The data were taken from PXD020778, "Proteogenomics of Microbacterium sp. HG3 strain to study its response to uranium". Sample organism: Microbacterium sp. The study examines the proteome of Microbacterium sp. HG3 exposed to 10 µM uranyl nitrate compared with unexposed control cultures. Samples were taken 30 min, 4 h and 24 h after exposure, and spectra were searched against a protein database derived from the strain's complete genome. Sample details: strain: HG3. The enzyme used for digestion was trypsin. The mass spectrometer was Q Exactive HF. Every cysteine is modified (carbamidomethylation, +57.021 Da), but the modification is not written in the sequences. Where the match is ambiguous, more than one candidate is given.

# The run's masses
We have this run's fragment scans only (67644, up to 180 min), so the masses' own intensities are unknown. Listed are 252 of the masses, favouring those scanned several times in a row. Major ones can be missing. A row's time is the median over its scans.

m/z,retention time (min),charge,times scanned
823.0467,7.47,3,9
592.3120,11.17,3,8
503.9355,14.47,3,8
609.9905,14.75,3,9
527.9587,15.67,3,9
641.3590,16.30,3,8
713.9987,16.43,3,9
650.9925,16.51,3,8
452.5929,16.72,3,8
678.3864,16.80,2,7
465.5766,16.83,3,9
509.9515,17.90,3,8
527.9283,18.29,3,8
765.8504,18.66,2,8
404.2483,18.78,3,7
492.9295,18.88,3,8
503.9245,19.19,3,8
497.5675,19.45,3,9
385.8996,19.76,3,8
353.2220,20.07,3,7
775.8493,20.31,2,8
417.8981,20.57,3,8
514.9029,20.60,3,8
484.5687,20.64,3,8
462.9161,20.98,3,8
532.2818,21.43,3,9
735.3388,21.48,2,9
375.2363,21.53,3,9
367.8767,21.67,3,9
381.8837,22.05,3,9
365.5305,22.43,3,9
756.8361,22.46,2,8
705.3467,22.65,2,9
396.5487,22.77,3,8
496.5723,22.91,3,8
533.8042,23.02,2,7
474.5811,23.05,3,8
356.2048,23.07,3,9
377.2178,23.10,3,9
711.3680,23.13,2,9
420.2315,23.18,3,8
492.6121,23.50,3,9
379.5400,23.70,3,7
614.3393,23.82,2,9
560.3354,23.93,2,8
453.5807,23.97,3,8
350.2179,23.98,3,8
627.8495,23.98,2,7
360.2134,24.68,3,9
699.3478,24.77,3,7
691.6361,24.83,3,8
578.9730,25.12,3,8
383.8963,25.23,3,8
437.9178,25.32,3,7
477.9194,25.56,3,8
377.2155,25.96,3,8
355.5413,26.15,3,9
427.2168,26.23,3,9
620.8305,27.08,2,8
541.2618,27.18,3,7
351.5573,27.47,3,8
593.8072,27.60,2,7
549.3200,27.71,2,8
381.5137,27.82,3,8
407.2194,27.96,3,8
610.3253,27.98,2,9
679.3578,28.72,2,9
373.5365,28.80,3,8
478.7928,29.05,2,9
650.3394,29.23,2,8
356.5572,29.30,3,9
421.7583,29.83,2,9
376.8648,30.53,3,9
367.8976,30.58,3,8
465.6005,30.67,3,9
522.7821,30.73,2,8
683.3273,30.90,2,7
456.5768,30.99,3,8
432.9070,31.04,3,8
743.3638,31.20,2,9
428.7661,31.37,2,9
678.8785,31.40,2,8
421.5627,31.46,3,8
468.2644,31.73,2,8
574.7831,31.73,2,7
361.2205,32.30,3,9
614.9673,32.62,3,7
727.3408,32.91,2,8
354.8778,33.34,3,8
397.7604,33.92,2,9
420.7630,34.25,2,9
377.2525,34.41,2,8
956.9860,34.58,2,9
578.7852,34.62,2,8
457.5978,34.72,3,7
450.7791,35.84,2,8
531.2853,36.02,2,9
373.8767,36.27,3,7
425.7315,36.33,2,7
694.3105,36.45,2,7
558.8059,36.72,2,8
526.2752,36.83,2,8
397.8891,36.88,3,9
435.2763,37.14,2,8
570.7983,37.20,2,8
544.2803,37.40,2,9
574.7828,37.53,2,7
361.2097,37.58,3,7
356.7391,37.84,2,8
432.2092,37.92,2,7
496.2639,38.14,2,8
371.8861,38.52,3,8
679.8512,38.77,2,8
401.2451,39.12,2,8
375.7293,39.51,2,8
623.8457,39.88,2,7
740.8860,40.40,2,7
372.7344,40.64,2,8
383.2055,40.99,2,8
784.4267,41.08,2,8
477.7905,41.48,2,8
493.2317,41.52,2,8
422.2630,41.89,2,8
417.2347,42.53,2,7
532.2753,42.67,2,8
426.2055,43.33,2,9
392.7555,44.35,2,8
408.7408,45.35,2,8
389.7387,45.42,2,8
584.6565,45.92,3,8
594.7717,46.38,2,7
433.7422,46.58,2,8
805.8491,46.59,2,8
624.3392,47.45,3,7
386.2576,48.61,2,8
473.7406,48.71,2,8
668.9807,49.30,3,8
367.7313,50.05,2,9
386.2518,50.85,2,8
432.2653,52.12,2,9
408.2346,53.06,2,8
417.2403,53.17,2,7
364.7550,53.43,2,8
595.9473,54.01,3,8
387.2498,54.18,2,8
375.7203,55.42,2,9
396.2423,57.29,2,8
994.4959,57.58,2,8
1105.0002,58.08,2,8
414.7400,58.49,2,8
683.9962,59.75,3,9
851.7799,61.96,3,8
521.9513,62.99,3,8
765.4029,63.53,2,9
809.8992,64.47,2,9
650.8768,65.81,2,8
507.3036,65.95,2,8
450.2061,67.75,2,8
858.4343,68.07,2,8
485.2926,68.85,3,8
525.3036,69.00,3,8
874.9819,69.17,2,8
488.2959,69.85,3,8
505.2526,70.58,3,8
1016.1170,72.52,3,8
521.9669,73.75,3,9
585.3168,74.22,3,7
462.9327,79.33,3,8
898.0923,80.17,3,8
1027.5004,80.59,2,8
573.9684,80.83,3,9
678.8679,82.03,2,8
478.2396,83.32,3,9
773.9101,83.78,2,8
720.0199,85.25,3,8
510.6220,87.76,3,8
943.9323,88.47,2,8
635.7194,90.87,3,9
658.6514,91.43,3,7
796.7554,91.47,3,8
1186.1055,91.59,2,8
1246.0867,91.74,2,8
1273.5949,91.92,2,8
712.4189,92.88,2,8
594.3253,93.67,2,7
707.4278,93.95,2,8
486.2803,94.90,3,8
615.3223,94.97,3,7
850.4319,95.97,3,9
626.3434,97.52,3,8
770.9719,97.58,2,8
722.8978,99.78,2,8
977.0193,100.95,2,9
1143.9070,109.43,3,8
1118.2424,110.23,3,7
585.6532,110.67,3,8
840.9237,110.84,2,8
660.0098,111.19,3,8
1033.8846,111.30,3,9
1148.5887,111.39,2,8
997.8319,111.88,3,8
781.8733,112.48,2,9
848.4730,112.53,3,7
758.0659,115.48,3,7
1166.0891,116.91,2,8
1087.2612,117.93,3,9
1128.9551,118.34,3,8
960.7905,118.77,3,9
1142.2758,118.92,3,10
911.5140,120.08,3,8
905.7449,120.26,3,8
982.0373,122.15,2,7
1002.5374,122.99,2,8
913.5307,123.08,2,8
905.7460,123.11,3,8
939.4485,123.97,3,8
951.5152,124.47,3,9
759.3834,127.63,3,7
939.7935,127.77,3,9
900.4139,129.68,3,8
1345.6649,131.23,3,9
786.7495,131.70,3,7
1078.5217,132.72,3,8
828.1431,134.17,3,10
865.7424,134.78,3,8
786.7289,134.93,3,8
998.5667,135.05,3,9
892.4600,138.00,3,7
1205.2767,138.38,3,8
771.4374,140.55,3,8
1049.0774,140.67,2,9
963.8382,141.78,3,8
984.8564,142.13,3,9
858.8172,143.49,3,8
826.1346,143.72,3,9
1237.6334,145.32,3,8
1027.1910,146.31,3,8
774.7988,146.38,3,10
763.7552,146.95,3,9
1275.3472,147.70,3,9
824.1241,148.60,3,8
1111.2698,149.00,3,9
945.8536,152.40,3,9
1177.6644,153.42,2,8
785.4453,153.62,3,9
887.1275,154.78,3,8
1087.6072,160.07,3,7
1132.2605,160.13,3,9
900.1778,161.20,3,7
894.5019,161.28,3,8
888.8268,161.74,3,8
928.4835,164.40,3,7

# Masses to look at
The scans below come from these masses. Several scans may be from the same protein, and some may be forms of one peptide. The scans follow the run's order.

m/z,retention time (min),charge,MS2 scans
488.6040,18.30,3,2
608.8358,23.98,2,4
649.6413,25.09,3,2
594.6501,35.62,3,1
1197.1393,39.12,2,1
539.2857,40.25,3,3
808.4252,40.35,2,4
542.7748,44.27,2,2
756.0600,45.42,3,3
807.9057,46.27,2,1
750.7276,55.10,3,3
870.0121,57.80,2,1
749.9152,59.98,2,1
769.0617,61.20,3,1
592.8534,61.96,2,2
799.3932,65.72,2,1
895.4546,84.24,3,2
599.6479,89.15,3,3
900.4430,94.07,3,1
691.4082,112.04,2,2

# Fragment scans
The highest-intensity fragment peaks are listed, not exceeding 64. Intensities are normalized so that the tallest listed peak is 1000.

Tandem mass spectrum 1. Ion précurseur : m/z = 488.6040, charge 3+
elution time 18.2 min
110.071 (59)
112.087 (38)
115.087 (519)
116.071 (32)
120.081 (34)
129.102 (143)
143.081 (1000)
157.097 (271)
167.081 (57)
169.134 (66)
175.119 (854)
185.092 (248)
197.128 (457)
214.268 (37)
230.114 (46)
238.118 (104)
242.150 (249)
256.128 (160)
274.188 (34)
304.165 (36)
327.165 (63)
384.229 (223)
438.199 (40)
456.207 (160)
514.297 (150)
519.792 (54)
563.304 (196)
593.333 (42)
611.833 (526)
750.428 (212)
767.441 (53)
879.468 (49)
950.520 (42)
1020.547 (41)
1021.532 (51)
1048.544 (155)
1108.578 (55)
Fragment ions:
175.12	y1 +R
304.17	y2 +E
514.30	y4 +PI
767.44	y6 +PR
384.23	y6++
519.79	y9++ +AAE
563.30	y10++ +S
611.83	y11++ +P
143.08	b2 +AA
242.15	b3 +V
750.43	y6-NH3
879.47	y7-NH3
1020.55	y9-H2O
1021.53	y9-NH3
1108.58	y10-NH3
115.09	a2
157.10	int. PS-CO
167.08	int. PS-H2O
169.13	int. VP-CO
185.09	int. PS
197.13	int. VP
230.11	int. SAA
238.12	int. PSA-H2O
256.13	int. PSA
327.17	int. PSAA
456.21	int. PSAAE
112.09	imm R-NH3
Best candidate: AAVPSAAEPRPIER
How sure: 0.99
Alternatives: none close

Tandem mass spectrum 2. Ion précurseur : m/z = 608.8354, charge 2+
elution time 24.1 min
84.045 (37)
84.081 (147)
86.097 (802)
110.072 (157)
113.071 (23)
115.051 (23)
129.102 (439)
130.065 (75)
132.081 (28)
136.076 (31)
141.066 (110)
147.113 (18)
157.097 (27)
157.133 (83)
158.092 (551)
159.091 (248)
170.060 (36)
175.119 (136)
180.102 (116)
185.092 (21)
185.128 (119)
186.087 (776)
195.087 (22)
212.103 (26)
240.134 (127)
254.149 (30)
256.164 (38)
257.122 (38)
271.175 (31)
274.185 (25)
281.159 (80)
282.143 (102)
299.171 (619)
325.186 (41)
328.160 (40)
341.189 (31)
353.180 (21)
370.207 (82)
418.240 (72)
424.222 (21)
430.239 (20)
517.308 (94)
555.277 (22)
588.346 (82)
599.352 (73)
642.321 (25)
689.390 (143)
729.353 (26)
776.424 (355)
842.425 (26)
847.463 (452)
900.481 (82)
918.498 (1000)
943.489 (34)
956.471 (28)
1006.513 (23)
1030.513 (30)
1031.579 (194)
Fragment ions:
175.12	y1 +R
418.24	y4 +TAA
517.31	y5 +V
588.35	y6 +A
689.39	y7 +T
776.42	y8 +S
847.46	y9 +A
918.50	y10 +A
1031.58	y11 +I
186.09	b2 +NA
299.17	b3 +I
370.21	b4 +A
900.48	b10
281.16	b3-H2O
282.14	b3-NH3
353.18	b4-NH3
424.22	b5-NH3
158.09	a2
271.18	a3
157.13	int. AI-CO
185.13	int. AI
256.16	int. AIA
86.10	imm L/I
Best candidate: NAIAASTAVTAAR
How sure: 0.99
Alternatives: none close
Protein: L-serine dehydratase (F6W70_12735, A0AAD3X0Y2, Microbacterium maritypicum)

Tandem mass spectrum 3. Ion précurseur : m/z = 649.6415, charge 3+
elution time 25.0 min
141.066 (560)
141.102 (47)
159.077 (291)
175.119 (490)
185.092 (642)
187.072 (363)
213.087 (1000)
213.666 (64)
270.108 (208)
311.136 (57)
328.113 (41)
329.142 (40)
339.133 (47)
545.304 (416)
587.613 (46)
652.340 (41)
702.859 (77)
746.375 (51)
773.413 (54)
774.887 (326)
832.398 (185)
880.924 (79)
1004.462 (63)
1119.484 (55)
Fragment ions:
175.12	y1 +R
545.30	y5
773.41	y7 +LD
652.34	y12++
702.86	y13++ +T
746.38	y14++ +S
774.89	y15++ +G
832.40	y16++ +D
880.92	y17++ +P
187.07	b2 +AD
159.08	a2
185.09	int. DP-CO
213.09	int. DP
270.11	int. PDG
328.11	int. DPD
Best candidate: ADPDGSTTESGRLDAAVER
How sure: 0.99
Alternatives: none close

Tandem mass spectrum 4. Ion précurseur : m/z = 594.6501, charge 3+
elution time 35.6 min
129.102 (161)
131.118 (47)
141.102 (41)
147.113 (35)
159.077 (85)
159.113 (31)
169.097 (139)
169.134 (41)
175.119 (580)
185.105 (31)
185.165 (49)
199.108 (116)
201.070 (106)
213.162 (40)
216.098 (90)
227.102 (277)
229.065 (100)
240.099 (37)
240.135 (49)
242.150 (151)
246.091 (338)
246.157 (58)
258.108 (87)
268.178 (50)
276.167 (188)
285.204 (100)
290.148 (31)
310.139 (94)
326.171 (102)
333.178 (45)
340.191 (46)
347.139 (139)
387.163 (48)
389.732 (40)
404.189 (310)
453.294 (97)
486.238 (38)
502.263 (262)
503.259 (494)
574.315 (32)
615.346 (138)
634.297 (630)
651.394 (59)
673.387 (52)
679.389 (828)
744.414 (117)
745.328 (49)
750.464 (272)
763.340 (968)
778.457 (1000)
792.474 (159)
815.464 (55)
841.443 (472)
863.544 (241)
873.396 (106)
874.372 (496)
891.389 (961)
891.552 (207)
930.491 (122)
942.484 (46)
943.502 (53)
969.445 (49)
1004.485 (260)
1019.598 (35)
Fragment ions:
175.12	y1 +R
290.15	y2 +D
404.19	y3 +N
503.26	y4 +V
634.30	y5 +M
763.34	y6 +E
1004.49	y8 +IQ
285.20	b2 +KR
453.29	b4 +PA
679.39	b6 +PE
778.46	b7 +V
389.73	b7++
1019.60	b9 +IQ
387.16	y3-NH3
745.33	y6-H2O
873.40	y7-H2O
874.37	y7-NH3
268.18	b2-NH3
651.39	a6
750.46	a7
141.10	int. PA-CO
169.10	int. PA
185.17	int. VI-CO
199.11	int. PE-CO
213.16	int. VI
227.10	int. PE
240.10	int. QE-H2O
242.15	int. IQ
258.11	int. QE
326.17	int. PEV
Best candidate: KRPAPEVIQEMVNDR
How sure: 0.99
Alternatives: none close

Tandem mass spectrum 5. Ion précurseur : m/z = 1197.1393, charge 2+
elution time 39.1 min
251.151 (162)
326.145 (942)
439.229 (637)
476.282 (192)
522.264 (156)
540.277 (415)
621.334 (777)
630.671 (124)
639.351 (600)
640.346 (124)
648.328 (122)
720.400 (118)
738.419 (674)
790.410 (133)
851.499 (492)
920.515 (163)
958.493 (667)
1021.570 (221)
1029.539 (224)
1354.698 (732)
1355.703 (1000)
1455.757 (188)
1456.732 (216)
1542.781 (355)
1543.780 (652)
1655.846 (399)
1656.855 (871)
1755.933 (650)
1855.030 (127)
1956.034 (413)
Fragment ions:
476.28	y4
648.33	y6 +GD
790.41	y8 +AA
958.49	y10 +PA
1029.54	y11 +A
1354.70	y14 +PEV
1455.76	y15 +T
1542.78	y16 +S
1655.85	y17 +L
326.15	b3 +TSH
439.23	b4 +I
540.28	b5 +T
639.35	b6 +V
738.42	b7 +V
851.50	b8 +L
522.26	b5-H2O
621.33	b6-H2O
720.40	b7-H2O
920.52	b9-H2O
1021.57	b10-H2O
251.15	int. HI
1355.70	y14 isotope
1543.78	y16 isotope
Best candidate: TSHITVVLSTPEVAPAAAGDSNKK
How sure: 0.99
Alternatives: none close

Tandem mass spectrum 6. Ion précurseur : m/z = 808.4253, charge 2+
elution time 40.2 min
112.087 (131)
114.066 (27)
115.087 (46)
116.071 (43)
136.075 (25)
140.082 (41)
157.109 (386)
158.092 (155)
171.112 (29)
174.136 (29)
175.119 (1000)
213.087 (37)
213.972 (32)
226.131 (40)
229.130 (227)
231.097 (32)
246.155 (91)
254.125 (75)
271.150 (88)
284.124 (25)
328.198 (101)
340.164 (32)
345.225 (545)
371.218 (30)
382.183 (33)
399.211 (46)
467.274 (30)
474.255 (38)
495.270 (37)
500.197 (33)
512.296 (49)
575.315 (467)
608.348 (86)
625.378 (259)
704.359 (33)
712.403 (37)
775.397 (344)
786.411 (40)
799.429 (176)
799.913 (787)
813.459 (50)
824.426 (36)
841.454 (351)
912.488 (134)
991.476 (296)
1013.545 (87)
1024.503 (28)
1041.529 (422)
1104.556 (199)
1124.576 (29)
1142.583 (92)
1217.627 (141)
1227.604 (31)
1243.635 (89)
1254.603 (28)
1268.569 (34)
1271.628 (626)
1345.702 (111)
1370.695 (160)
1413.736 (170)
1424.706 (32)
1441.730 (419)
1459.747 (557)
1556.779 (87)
Fragment ions:
175.12	y1 +R
246.16	y2 +A
345.23	y3 +V
575.32	y5 +TE
704.36	y6 +E
775.40	y7 +A
991.48	y9 +SE
1104.56	y10 +I
1217.63	y11 +L
1345.70	y12 +Q
1459.75	y13 +N
271.15	b2 +RN
399.21	b3 +Q
512.30	b4 +L
625.38	b5 +I
712.40	b6 +S
841.45	b7 +E
912.49	b8 +A
1041.53	b9 +E
1142.58	b10 +T
1271.63	b11 +E
1370.70	b12 +V
1441.73	b13 +A
157.11	y1-H2O
158.09	y1-NH3
229.13	y2-NH3
328.20	y3-NH3
254.13	b2-NH3
382.18	b3-NH3
495.27	b4-NH3
608.35	b5-NH3
824.43	b7-NH3
1024.50	b9-NH3
1124.58	b10-H2O
1254.60	b11-NH3
1424.71	b13-NH3
371.22	a3
813.46	a7
1013.55	a9
1243.64	a11
1413.74	a13
799.43	p-H2O++
799.91	p-NH3++
171.11	int. VA
213.09	int. ET-H2O
231.10	int. ET
112.09	imm R-NH3
Best candidate: RNQLISEAETEVAR
How sure: 0.99
Alternatives: none close

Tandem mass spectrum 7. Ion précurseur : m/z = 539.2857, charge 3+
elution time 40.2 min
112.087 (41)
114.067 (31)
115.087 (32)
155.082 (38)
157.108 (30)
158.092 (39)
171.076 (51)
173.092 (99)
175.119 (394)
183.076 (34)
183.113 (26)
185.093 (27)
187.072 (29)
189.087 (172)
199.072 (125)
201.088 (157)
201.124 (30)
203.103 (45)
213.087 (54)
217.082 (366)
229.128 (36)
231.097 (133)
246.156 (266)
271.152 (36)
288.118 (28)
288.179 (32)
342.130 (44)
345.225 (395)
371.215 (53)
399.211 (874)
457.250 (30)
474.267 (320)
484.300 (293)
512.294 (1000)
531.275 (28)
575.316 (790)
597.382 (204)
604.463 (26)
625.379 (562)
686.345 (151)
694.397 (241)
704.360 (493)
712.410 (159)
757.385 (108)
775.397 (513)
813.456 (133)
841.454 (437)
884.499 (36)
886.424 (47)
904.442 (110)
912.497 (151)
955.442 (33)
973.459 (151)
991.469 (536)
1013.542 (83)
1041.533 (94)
Same neutral mass as scan 6, in a different charge state and at about the same time. The peaks in common include that scan's b9, y1, y2, y3, y5, y6, y7 and y9.
Fragment ions:
175.12	y1 +R
246.16	y2 +A
345.23	y3 +V
474.27	y4 +E
575.32	y5 +T
704.36	y6 +E
775.40	y7 +A
904.44	y8 +E
991.47	y9 +S
271.15	b2 +RN
399.21	b3 +Q
512.29	b4 +L
625.38	b5 +I
712.41	b6 +S
841.45	b7 +E
912.50	b8 +A
1041.53	b9 +E
157.11	y1-H2O
158.09	y1-NH3
229.13	y2-NH3
686.35	y6-H2O
757.39	y7-H2O
886.42	y8-H2O
973.46	y9-H2O
694.40	b6-H2O
371.22	a3
484.30	a4
597.38	a5
813.46	a7
884.50	a8
1013.54	a9
173.09	int. EA-CO
183.08	int. EA-H2O
183.11	int. IS-H2O
189.09	int. SE-CO
199.07	int. SE-H2O
201.09	int. EA
201.12	int. IS
203.10	int. ET-CO
213.09	int. ET-H2O
217.08	int. SE
231.10	int. ET
288.12	int. SEA
112.09	imm R-NH3
Best candidate: RNQLISEAETEVAR
How sure: 0.99
Alternatives: none close

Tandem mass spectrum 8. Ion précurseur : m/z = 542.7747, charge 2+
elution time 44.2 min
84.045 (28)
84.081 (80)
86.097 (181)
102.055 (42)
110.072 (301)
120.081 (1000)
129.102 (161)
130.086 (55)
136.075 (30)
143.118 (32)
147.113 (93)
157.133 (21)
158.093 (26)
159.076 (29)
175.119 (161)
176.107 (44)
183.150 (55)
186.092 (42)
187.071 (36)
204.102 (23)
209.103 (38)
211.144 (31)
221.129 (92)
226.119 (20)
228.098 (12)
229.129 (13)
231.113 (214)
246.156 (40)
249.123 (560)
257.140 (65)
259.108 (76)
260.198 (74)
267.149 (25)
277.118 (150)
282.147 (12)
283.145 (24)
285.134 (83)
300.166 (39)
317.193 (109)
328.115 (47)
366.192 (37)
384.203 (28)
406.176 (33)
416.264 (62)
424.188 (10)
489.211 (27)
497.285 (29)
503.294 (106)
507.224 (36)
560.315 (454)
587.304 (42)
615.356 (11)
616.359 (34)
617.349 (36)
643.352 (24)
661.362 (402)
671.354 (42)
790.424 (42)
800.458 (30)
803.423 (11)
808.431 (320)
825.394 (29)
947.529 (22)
Fragment ions:
175.12	y1 +R
246.16	y2 +A
317.19	y3 +A
416.26	y4 +V
503.29	y5 +S
560.32	y6 +G
661.36	y7 +T
808.43	y8 +F
277.12	b2 +EF
424.19	b3 +F
158.09	y1-NH3
229.13	y2-NH3
300.17	y3-NH3
643.35	y7-H2O
790.42	y8-H2O
259.11	b2-H2O
406.18	b3-H2O
507.22	b4-H2O
102.06	a1
249.12	a2
159.08	int. TG
84.05	imm E-H2O
120.08	imm F
Best candidate: EFFTGSVAAR
How sure: 0.99
Alternatives: none close
Protein: Universal stress protein (F6W70_11805, A0AAD3X110, Microbacterium maritypicum)

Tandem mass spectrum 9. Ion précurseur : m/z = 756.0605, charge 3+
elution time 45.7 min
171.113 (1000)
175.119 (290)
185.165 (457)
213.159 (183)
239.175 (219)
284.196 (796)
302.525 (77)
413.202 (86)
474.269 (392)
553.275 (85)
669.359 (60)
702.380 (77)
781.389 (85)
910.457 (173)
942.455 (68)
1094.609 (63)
Fragment ions:
175.12	y1 +R
474.27	y4 +EAV
702.38	y6 +ID
1094.61	y9 +RHV
669.36	y11++ +QD
942.46	y16++
171.11	b2 +AV
284.20	b3 +I
910.46	y16-CH4SO++
185.17	int. VI-CO
213.16	int. VI
Best candidate: AVIVGM(+15.99)QVDQDRHVIDEAVR
How sure: 0.90
Alternatives: none close
Protein: Universal stress protein (F6W70_11805, A0AAD3X110, Microbacterium maritypicum)

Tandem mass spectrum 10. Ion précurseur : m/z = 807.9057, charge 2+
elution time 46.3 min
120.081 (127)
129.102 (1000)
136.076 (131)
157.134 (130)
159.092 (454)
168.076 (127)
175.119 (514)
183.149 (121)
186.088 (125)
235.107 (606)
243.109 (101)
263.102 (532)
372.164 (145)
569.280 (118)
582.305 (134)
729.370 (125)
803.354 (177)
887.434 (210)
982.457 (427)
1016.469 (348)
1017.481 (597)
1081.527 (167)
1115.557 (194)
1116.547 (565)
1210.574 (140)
Fragment ions:
175.12	y1 +R
729.37	y6
887.43	y8 +GT
1016.47	y9 +E
1115.56	y10 +V
186.09	b2 +QG
372.16	b3 +W
168.08	b2-H2O
582.31	b5-NH3
159.09	imm W
Best candidate: QGWKVEGTPEWAAR
How sure: 0.99
Alternatives: none close

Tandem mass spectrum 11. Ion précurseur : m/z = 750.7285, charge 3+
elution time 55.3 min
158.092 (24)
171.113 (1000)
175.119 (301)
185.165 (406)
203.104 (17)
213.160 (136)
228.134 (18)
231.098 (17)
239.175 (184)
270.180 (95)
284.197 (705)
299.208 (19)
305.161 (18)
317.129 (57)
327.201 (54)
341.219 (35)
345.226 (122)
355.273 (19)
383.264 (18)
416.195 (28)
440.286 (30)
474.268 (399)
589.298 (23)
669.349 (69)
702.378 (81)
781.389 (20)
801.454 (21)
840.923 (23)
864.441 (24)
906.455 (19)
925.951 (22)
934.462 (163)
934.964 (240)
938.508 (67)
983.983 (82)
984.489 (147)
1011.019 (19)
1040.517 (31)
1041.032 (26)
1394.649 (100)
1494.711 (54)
Relative to scan 9, this peptide measures about 16.00 Da lighter. Shared peaks include scan 9's b2, b3, y1, y4, y6 and y11++. Shifted by that mass, divided by the ion's charge: that scan's y16++ to 934.46.
Fragment ions:
175.12	y1 +R
345.23	y3 +AV
474.27	y4 +E
589.30	y5 +D
702.38	y6 +I
801.45	y7 +V
938.51	y8 +H
669.35	y11++ +QDR
934.46	y16++
983.98	y17++ +V
1040.52	y18++ +I
171.11	b2 +AV
284.20	b3 +I
383.26	b4 +V
440.29	b5 +G
158.09	y1-NH3
925.95	y16-NH3++
355.27	a4
185.17	int. VI-CO
213.16	int. VI
228.13	int. QV
270.18	int. IVG
317.13	int. GMQ
416.20	int. VGMQ
934.96	y16++ isotope
984.49	y17++ isotope
Best candidate: AVIVGMQVDQDRHVIDEAVR
How sure: 0.99
Alternatives: none close
Protein: Universal stress protein (F6W70_11805, A0AAD3X110, Microbacterium maritypicum)

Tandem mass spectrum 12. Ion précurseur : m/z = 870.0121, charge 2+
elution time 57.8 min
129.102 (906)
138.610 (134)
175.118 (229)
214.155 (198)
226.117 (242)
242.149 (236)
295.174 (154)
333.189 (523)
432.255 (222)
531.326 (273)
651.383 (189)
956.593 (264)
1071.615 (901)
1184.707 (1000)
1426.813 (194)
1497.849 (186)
Fragment ions:
175.12	y1 +R
333.19	y3 +GT
432.26	y4 +V
531.33	y5 +V
956.59	y9
1071.62	y10 +D
1184.71	y11 +L
1426.81	y13 +NK
1497.85	y14 +A
242.15	b2 +QL
295.17	b3-H2O
651.38	b6-NH3
214.16	a2
Best candidate: QLANKLDAQLIVVGTR
How sure: 0.99
Alternatives: none close
Protein: Universal stress protein (F6W70_11805, A0AAD3X110, Microbacterium maritypicum)

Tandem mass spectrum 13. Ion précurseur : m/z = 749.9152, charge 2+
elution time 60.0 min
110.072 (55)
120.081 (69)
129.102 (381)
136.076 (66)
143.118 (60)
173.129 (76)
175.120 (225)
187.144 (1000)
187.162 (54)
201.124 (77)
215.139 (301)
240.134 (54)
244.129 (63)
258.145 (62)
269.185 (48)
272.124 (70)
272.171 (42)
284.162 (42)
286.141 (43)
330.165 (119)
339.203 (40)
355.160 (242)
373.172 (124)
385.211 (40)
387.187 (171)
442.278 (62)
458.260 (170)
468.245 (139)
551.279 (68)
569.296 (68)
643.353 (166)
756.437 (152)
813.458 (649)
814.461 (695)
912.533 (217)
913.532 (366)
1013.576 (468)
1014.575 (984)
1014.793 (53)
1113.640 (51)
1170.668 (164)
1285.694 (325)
Fragment ions:
175.12	y1 +R
442.28	y4 +PVA
643.35	y6 +NS
756.44	y7 +L
813.46	y8 +G
912.53	y9 +V
1013.58	y10 +T
215.14	b2 +TL
330.17	b3 +D
387.19	b4 +G
468.25	b5-H2O
569.30	b6-H2O
187.14	a2
173.13	int. VT-CO
201.12	int. VT
240.13	int. GVT-H2O
258.15	int. GVT
272.12	int. DGV
284.16	int. SPV
286.14	int. LDG
373.17	int. DGVT
385.21	int. LDGV
Best candidate: TLDGVTVGLNSPVAR
How sure: 0.99
Alternatives: none close

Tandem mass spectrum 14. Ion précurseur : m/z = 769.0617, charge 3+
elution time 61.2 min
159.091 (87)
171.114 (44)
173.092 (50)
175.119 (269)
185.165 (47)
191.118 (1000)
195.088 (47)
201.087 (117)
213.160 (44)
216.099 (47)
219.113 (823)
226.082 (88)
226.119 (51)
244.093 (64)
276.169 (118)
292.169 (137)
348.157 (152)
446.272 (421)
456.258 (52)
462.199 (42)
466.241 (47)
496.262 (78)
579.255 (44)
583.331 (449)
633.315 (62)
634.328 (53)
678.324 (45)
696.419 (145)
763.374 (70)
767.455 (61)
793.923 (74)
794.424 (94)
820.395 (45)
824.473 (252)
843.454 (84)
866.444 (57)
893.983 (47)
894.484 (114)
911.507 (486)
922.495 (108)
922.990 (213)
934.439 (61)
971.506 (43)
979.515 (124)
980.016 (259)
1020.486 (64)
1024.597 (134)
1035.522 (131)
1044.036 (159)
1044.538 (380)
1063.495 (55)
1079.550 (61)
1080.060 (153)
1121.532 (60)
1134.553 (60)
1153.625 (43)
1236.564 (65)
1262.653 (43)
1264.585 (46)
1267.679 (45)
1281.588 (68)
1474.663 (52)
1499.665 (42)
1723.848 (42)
Fragment ions:
175.12	y1 +R
276.17	y2 +T
446.27	y4 +GL
583.33	y5 +H
292.17	y5++
696.42	y6 +L
767.46	y7 +A
824.47	y8 +G
911.51	y9 +S
456.26	y9++
1024.60	y10 +L
1153.63	y11 +E
1267.68	y12 +N
793.92	y14++ +YR
843.45	y15++ +V
893.98	y16++ +T
922.50	y17++ +G
979.52	y18++ +N
1044.04	y19++ +E
1079.55	y20++ +A
219.11	b2 +FA
348.16	b3 +E
462.20	b4 +N
1281.59	b11
894.48	y9-NH3
1035.52	y19-NH3++
1020.49	b9-H2O
191.12	a2
173.09	int. AE-CO
195.09	int. HG
201.09	int. AE
216.10	int. SGA
226.08	int. EN-H2O
244.09	int. EN
794.42	y14++ isotope
922.99	y17++ isotope
980.02	y18++ isotope
1044.54	y19++ isotope
1080.06	y20++ isotope
Best candidate: FAENGTVYRNELSGALHGLTR
How sure: 0.99
Alternatives: none close
Looks chimeric with: LGVTTVYVTHDQTEALTMGDR (3+, m/z 769.71): b2 171.11, y5 579.26, y7 763.37, y10 1121.53, y13 1474.66

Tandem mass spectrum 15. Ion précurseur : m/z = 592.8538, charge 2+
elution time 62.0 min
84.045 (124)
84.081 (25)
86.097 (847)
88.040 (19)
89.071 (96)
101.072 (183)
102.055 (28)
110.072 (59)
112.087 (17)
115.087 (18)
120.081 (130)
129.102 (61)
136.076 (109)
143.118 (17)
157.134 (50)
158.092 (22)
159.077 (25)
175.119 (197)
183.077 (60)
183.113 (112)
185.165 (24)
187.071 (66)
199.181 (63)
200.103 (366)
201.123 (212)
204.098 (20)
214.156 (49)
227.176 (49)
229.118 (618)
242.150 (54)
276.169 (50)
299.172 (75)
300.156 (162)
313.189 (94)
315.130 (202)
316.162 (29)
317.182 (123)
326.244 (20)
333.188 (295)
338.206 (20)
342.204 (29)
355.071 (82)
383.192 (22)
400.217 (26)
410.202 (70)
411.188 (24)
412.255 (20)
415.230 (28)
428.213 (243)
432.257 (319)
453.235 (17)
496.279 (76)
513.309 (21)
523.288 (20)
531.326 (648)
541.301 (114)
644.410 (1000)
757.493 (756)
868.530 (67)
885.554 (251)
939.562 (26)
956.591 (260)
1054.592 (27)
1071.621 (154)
Relative to scan 12, the neutral mass is about 554.32 Da lighter. Recurring here: that scan's y1, y3, y4, y5, y9 and y10.
Fragment ions:
175.12	y1 +R
276.17	y2 +T
333.19	y3 +G
432.26	y4 +V
531.33	y5 +V
644.41	y6 +I
757.49	y7 +L
885.55	y8 +Q
956.59	y9 +A
1071.62	y10 +D
229.12	b2 +LD
300.16	b3 +A
428.21	b4 +Q
541.30	b5 +L
158.09	y1-NH3
316.16	y3-NH3
415.23	y4-NH3
868.53	y8-NH3
939.56	y9-NH3
1054.59	y10-NH3
410.20	b4-H2O
411.19	b4-NH3
523.29	b5-H2O
201.12	a2
400.22	a4
159.08	int. GT
187.07	int. DA
199.18	int. LI-CO
200.10	int. AQ
214.16	int. QL-CO
227.18	int. LI
242.15	int. QL
313.19	int. AQL
315.13	int. DAQ
326.24	int. LIV
84.05	imm Q-NH3
86.10	imm L/I
88.04	imm D
101.07	imm Q
112.09	imm R-NH3
Best candidate: LDAQLIVVGTR
How sure: 0.99
Alternatives: none close
Protein: Universal stress protein (F6W70_11805, A0AAD3X110, Microbacterium maritypicum)

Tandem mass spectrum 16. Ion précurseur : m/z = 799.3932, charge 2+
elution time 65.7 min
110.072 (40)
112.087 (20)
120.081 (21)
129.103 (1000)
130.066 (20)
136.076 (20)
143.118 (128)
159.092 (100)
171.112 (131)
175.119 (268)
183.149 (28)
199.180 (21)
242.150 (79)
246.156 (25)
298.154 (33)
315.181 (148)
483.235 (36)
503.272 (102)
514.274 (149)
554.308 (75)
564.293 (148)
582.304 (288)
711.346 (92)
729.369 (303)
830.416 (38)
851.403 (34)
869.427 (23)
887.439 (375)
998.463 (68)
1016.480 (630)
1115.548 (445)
Compared with scan 10, the neutral mass is about 17.03 Da lighter. Shared peaks include that scan's y1, y6, y8, y9 and y10.
Fragment ions:
175.12	y1 +R
246.16	y2 +A
503.27	y4 +WA
729.37	y6 +PE
830.42	y7 +T
887.44	y8 +G
1016.48	y9 +E
1115.55	y10 +V
483.24	b4
582.30	b5 +V
711.35	b6 +E
998.46	y9-H2O
564.29	b5-H2O
851.40	b8-H2O
554.31	a5
315.18	int. WK
112.09	imm R-NH3
159.09	imm W
Best candidate: (-17.03)-QGWKVEGTPEWAAR
How sure: 0.99
Alternatives: none close

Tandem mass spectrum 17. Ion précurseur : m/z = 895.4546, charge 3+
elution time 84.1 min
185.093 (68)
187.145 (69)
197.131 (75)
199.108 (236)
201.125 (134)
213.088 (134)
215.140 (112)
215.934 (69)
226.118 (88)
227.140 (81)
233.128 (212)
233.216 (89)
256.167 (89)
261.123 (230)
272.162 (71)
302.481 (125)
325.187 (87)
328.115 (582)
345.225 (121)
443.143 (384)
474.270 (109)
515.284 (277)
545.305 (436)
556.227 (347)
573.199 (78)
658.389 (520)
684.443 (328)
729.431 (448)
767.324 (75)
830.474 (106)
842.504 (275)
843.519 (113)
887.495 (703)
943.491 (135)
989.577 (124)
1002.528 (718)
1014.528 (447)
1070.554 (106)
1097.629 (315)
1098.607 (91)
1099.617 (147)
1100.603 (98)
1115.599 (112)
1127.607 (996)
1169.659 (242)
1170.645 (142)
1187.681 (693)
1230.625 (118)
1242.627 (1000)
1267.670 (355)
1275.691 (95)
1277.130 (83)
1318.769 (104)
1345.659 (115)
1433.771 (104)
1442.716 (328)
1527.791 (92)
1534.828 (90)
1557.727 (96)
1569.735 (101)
Fragment ions:
345.23	y3 +AVR
474.27	y4 +E
545.31	y5 +A
658.39	y6 +I
729.43	y7 +A
830.47	y8 +T
887.50	y9 +G
1002.53	y10 +D
1115.60	y11 +L
1230.63	y12 +D
1345.66	y13 +D
1442.72	y14 +P
1557.73	y15 +D
943.49	b9
1014.53	b10 +A
1127.61	b11 +I
1242.63	b12 +D
1569.74	b15 +PDD
226.12	b3-H2O
1099.62	a11
185.09	int. DP-CO
201.13	int. VT
213.09	int. DP
256.17	int. AIA
272.16	int. VTA
328.12	int. DPD
443.14	int. DPDD
556.23	int. PDDLD
Best candidate: TAADVERVTAIDPDDLDGTAIAEAVR
How sure: 0.65
Alternatives: TAADVDRITAIDPDDLDGTAIAEAVR 0.30

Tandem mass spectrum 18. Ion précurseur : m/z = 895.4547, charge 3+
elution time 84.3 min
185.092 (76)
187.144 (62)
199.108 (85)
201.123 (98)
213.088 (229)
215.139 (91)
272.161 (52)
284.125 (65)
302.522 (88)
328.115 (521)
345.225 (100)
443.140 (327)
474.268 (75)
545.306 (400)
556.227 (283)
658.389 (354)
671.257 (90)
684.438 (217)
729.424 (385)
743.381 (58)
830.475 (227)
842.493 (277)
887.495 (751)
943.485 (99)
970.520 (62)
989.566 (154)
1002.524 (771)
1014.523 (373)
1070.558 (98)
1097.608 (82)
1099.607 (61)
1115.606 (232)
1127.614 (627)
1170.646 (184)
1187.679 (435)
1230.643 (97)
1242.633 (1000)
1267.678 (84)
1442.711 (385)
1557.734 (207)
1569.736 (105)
Fragment ions:
345.23	y3 +AVR
474.27	y4 +E
545.31	y5 +A
658.39	y6 +I
729.42	y7 +A
830.48	y8 +T
887.50	y9 +G
1002.52	y10 +D
1115.61	y11 +L
1230.64	y12 +D
1442.71	y14 +PD
1557.73	y15 +D
943.49	b9
1014.52	b10 +A
1127.61	b11 +I
1242.63	b12 +D
1569.74	b15 +PDD
1099.61	a11
185.09	int. DP-CO
201.12	int. VT
213.09	int. DP
272.16	int. VTA
328.12	int. DPD
443.14	int. DPDD
556.23	int. PDDLD
Best candidate: TAADVERVTAIDPDDLDGTAIAEAVR
How sure: 0.80
Alternatives: TAADVDRITAIDPDDLDGTAIAEAVR 0.20

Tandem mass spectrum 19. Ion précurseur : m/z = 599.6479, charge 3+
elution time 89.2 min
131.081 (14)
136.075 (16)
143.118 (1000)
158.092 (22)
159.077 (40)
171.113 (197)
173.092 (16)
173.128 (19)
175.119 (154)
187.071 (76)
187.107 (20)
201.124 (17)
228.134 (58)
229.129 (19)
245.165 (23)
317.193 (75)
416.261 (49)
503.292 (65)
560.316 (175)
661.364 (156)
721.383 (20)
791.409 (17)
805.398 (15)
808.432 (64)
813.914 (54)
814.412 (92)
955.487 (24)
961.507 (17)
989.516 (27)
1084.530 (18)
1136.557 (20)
Compared with scan 8, the neutral mass is about 712.39 Da heavier. Recurring here: that scan's y1, y3, y4, y5, y6, y7 and y8. Shifted by that mass: scan 8's b2 to 989.52 (b9 here), b3 to 1136.56 (b10 here).
Fragment ions:
175.12	y1 +R
317.19	y3 +AA
416.26	y4 +V
503.29	y5 +S
560.32	y6 +G
661.36	y7 +T
808.43	y8 +F
955.49	y9 +F
1084.53	y10 +E
813.91	y15++
171.11	b2 +GI
228.13	b3 +G
989.52	b9
1136.56	b10 +F
158.09	y1-NH3
229.13	y2-NH3
791.41	y8-NH3
805.40	y15-NH3++
143.12	a2
961.51	a9
131.08	int. TG-CO
159.08	int. TG
173.13	int. SI-CO
187.07	int. GE
187.11	int. SV
201.12	int. SI
814.41	y15++ isotope
Best candidate: GIGESIREFFTGSVAAR
How sure: 0.99
Alternatives: none close
Protein: Universal stress protein (F6W70_11805, A0AAD3X110, Microbacterium maritypicum)

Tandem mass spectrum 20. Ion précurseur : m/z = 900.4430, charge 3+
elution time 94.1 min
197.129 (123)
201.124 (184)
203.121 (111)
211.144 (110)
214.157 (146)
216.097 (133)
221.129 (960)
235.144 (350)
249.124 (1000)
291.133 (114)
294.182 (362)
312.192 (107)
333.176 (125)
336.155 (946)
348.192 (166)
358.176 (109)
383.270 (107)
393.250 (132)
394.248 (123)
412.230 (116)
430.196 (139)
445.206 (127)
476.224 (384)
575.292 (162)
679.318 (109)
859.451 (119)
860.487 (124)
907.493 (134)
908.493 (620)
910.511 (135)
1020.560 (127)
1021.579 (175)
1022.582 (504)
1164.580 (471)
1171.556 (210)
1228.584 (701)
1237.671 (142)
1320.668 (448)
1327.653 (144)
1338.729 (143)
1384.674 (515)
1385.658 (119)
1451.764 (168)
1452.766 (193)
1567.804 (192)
Fragment ions:
476.22	y4
575.29	y5 +V
1171.56	y11
1228.58	y12 +G
1327.65	y13 +V
1384.67	y14 +G
336.16	b3 +TAY
412.23	y4-CH4SO
1164.58	y12-CH4SO
1320.67	y14-CH4SO
348.19	int. LFS
Best candidate: TAYVSAFDLFSIGVGPSSSHTVGPM(+15.99)R
How sure: 0.90
Alternatives: none close
Protein: L-serine dehydratase (F6W70_12735, A0AAD3X0Y2, Microbacterium maritypicum)

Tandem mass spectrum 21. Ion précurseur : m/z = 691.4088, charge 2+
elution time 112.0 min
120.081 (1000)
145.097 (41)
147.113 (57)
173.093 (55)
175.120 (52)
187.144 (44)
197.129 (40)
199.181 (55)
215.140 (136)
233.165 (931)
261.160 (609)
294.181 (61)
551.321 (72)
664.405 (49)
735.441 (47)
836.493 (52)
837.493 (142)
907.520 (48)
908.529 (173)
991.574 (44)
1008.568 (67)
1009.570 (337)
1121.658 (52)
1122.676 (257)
Fragment ions:
147.11	y1 +K
294.18	y2 +F
551.32	y5 +GSL
664.41	y6 +L
735.44	y7 +A
836.49	y8 +T
907.52	y9 +A
1008.57	y10 +T
1121.66	y11 +L
261.16	b2 +FL
233.17	a2
145.10	int. TA-CO
173.09	int. TA
187.14	int. LT-CO
197.13	int. LT-H2O
215.14	int. LT
120.08	imm F
Best candidate: FLLTATALGSLFK
How sure: 0.99
Alternatives: none close
Protein: L-serine dehydratase (F6W70_12735, A0AAD3X0Y2, Microbacterium maritypicum)

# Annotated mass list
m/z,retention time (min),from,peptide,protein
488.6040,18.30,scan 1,AAVPSAAEPRPIER,-
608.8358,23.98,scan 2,NAIAASTAVTAAR,L-serine dehydratase (A0AAD3X0Y2)
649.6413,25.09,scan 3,ADPDGSTTESGRLDAAVER,-
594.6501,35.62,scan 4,KRPAPEVIQEMVNDR,-
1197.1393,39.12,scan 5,TSHITVVLSTPEVAPAAAGDSNKK,-
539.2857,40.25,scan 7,RNQLISEAETEVAR,-
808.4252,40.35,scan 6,RNQLISEAETEVAR,-
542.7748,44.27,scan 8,EFFTGSVAAR,Universal stress protein (A0AAD3X110)
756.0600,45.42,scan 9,AVIVGM(+15.99)QVDQDRHVIDEAVR,Universal stress protein (A0AAD3X110)
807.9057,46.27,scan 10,QGWKVEGTPEWAAR,-
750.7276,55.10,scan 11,AVIVGMQVDQDRHVIDEAVR,Universal stress protein (A0AAD3X110)
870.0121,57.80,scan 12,QLANKLDAQLIVVGTR,Universal stress protein (A0AAD3X110)
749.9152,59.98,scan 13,TLDGVTVGLNSPVAR,-
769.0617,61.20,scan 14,FAENGTVYRNELSGALHGLTR,-
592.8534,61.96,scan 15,LDAQLIVVGTR,Universal stress protein (A0AAD3X110)
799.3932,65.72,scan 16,(-17.03)-QGWKVEGTPEWAAR,-
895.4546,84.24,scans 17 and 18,TAADVERVTAIDPDDLDGTAIAEAVR (uncertain),-
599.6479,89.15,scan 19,GIGESIREFFTGSVAAR,Universal stress protein (A0AAD3X110)
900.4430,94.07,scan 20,TAYVSAFDLFSIGVGPSSSHTVGPM(+15.99)R,L-serine dehydratase (A0AAD3X0Y2)
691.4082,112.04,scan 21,FLLTATALGSLFK,L-serine dehydratase (A0AAD3X0Y2)

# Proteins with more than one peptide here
- Scans 2, 20 and 21: 3 peptides of L-serine dehydratase (F6W70_12735, A0AAD3X0Y2, Microbacterium maritypicum). These scans cover residues 2-27, 361-373 and 442-454 of its 500 residues.
- Scans 8, 9, 11, 12, 15 and 19: 5 peptides of Universal stress protein (F6W70_11805, A0AAD3X110, Microbacterium maritypicum). These scans cover residues 21-40, 118-133 and 136-152 of its 181 residues.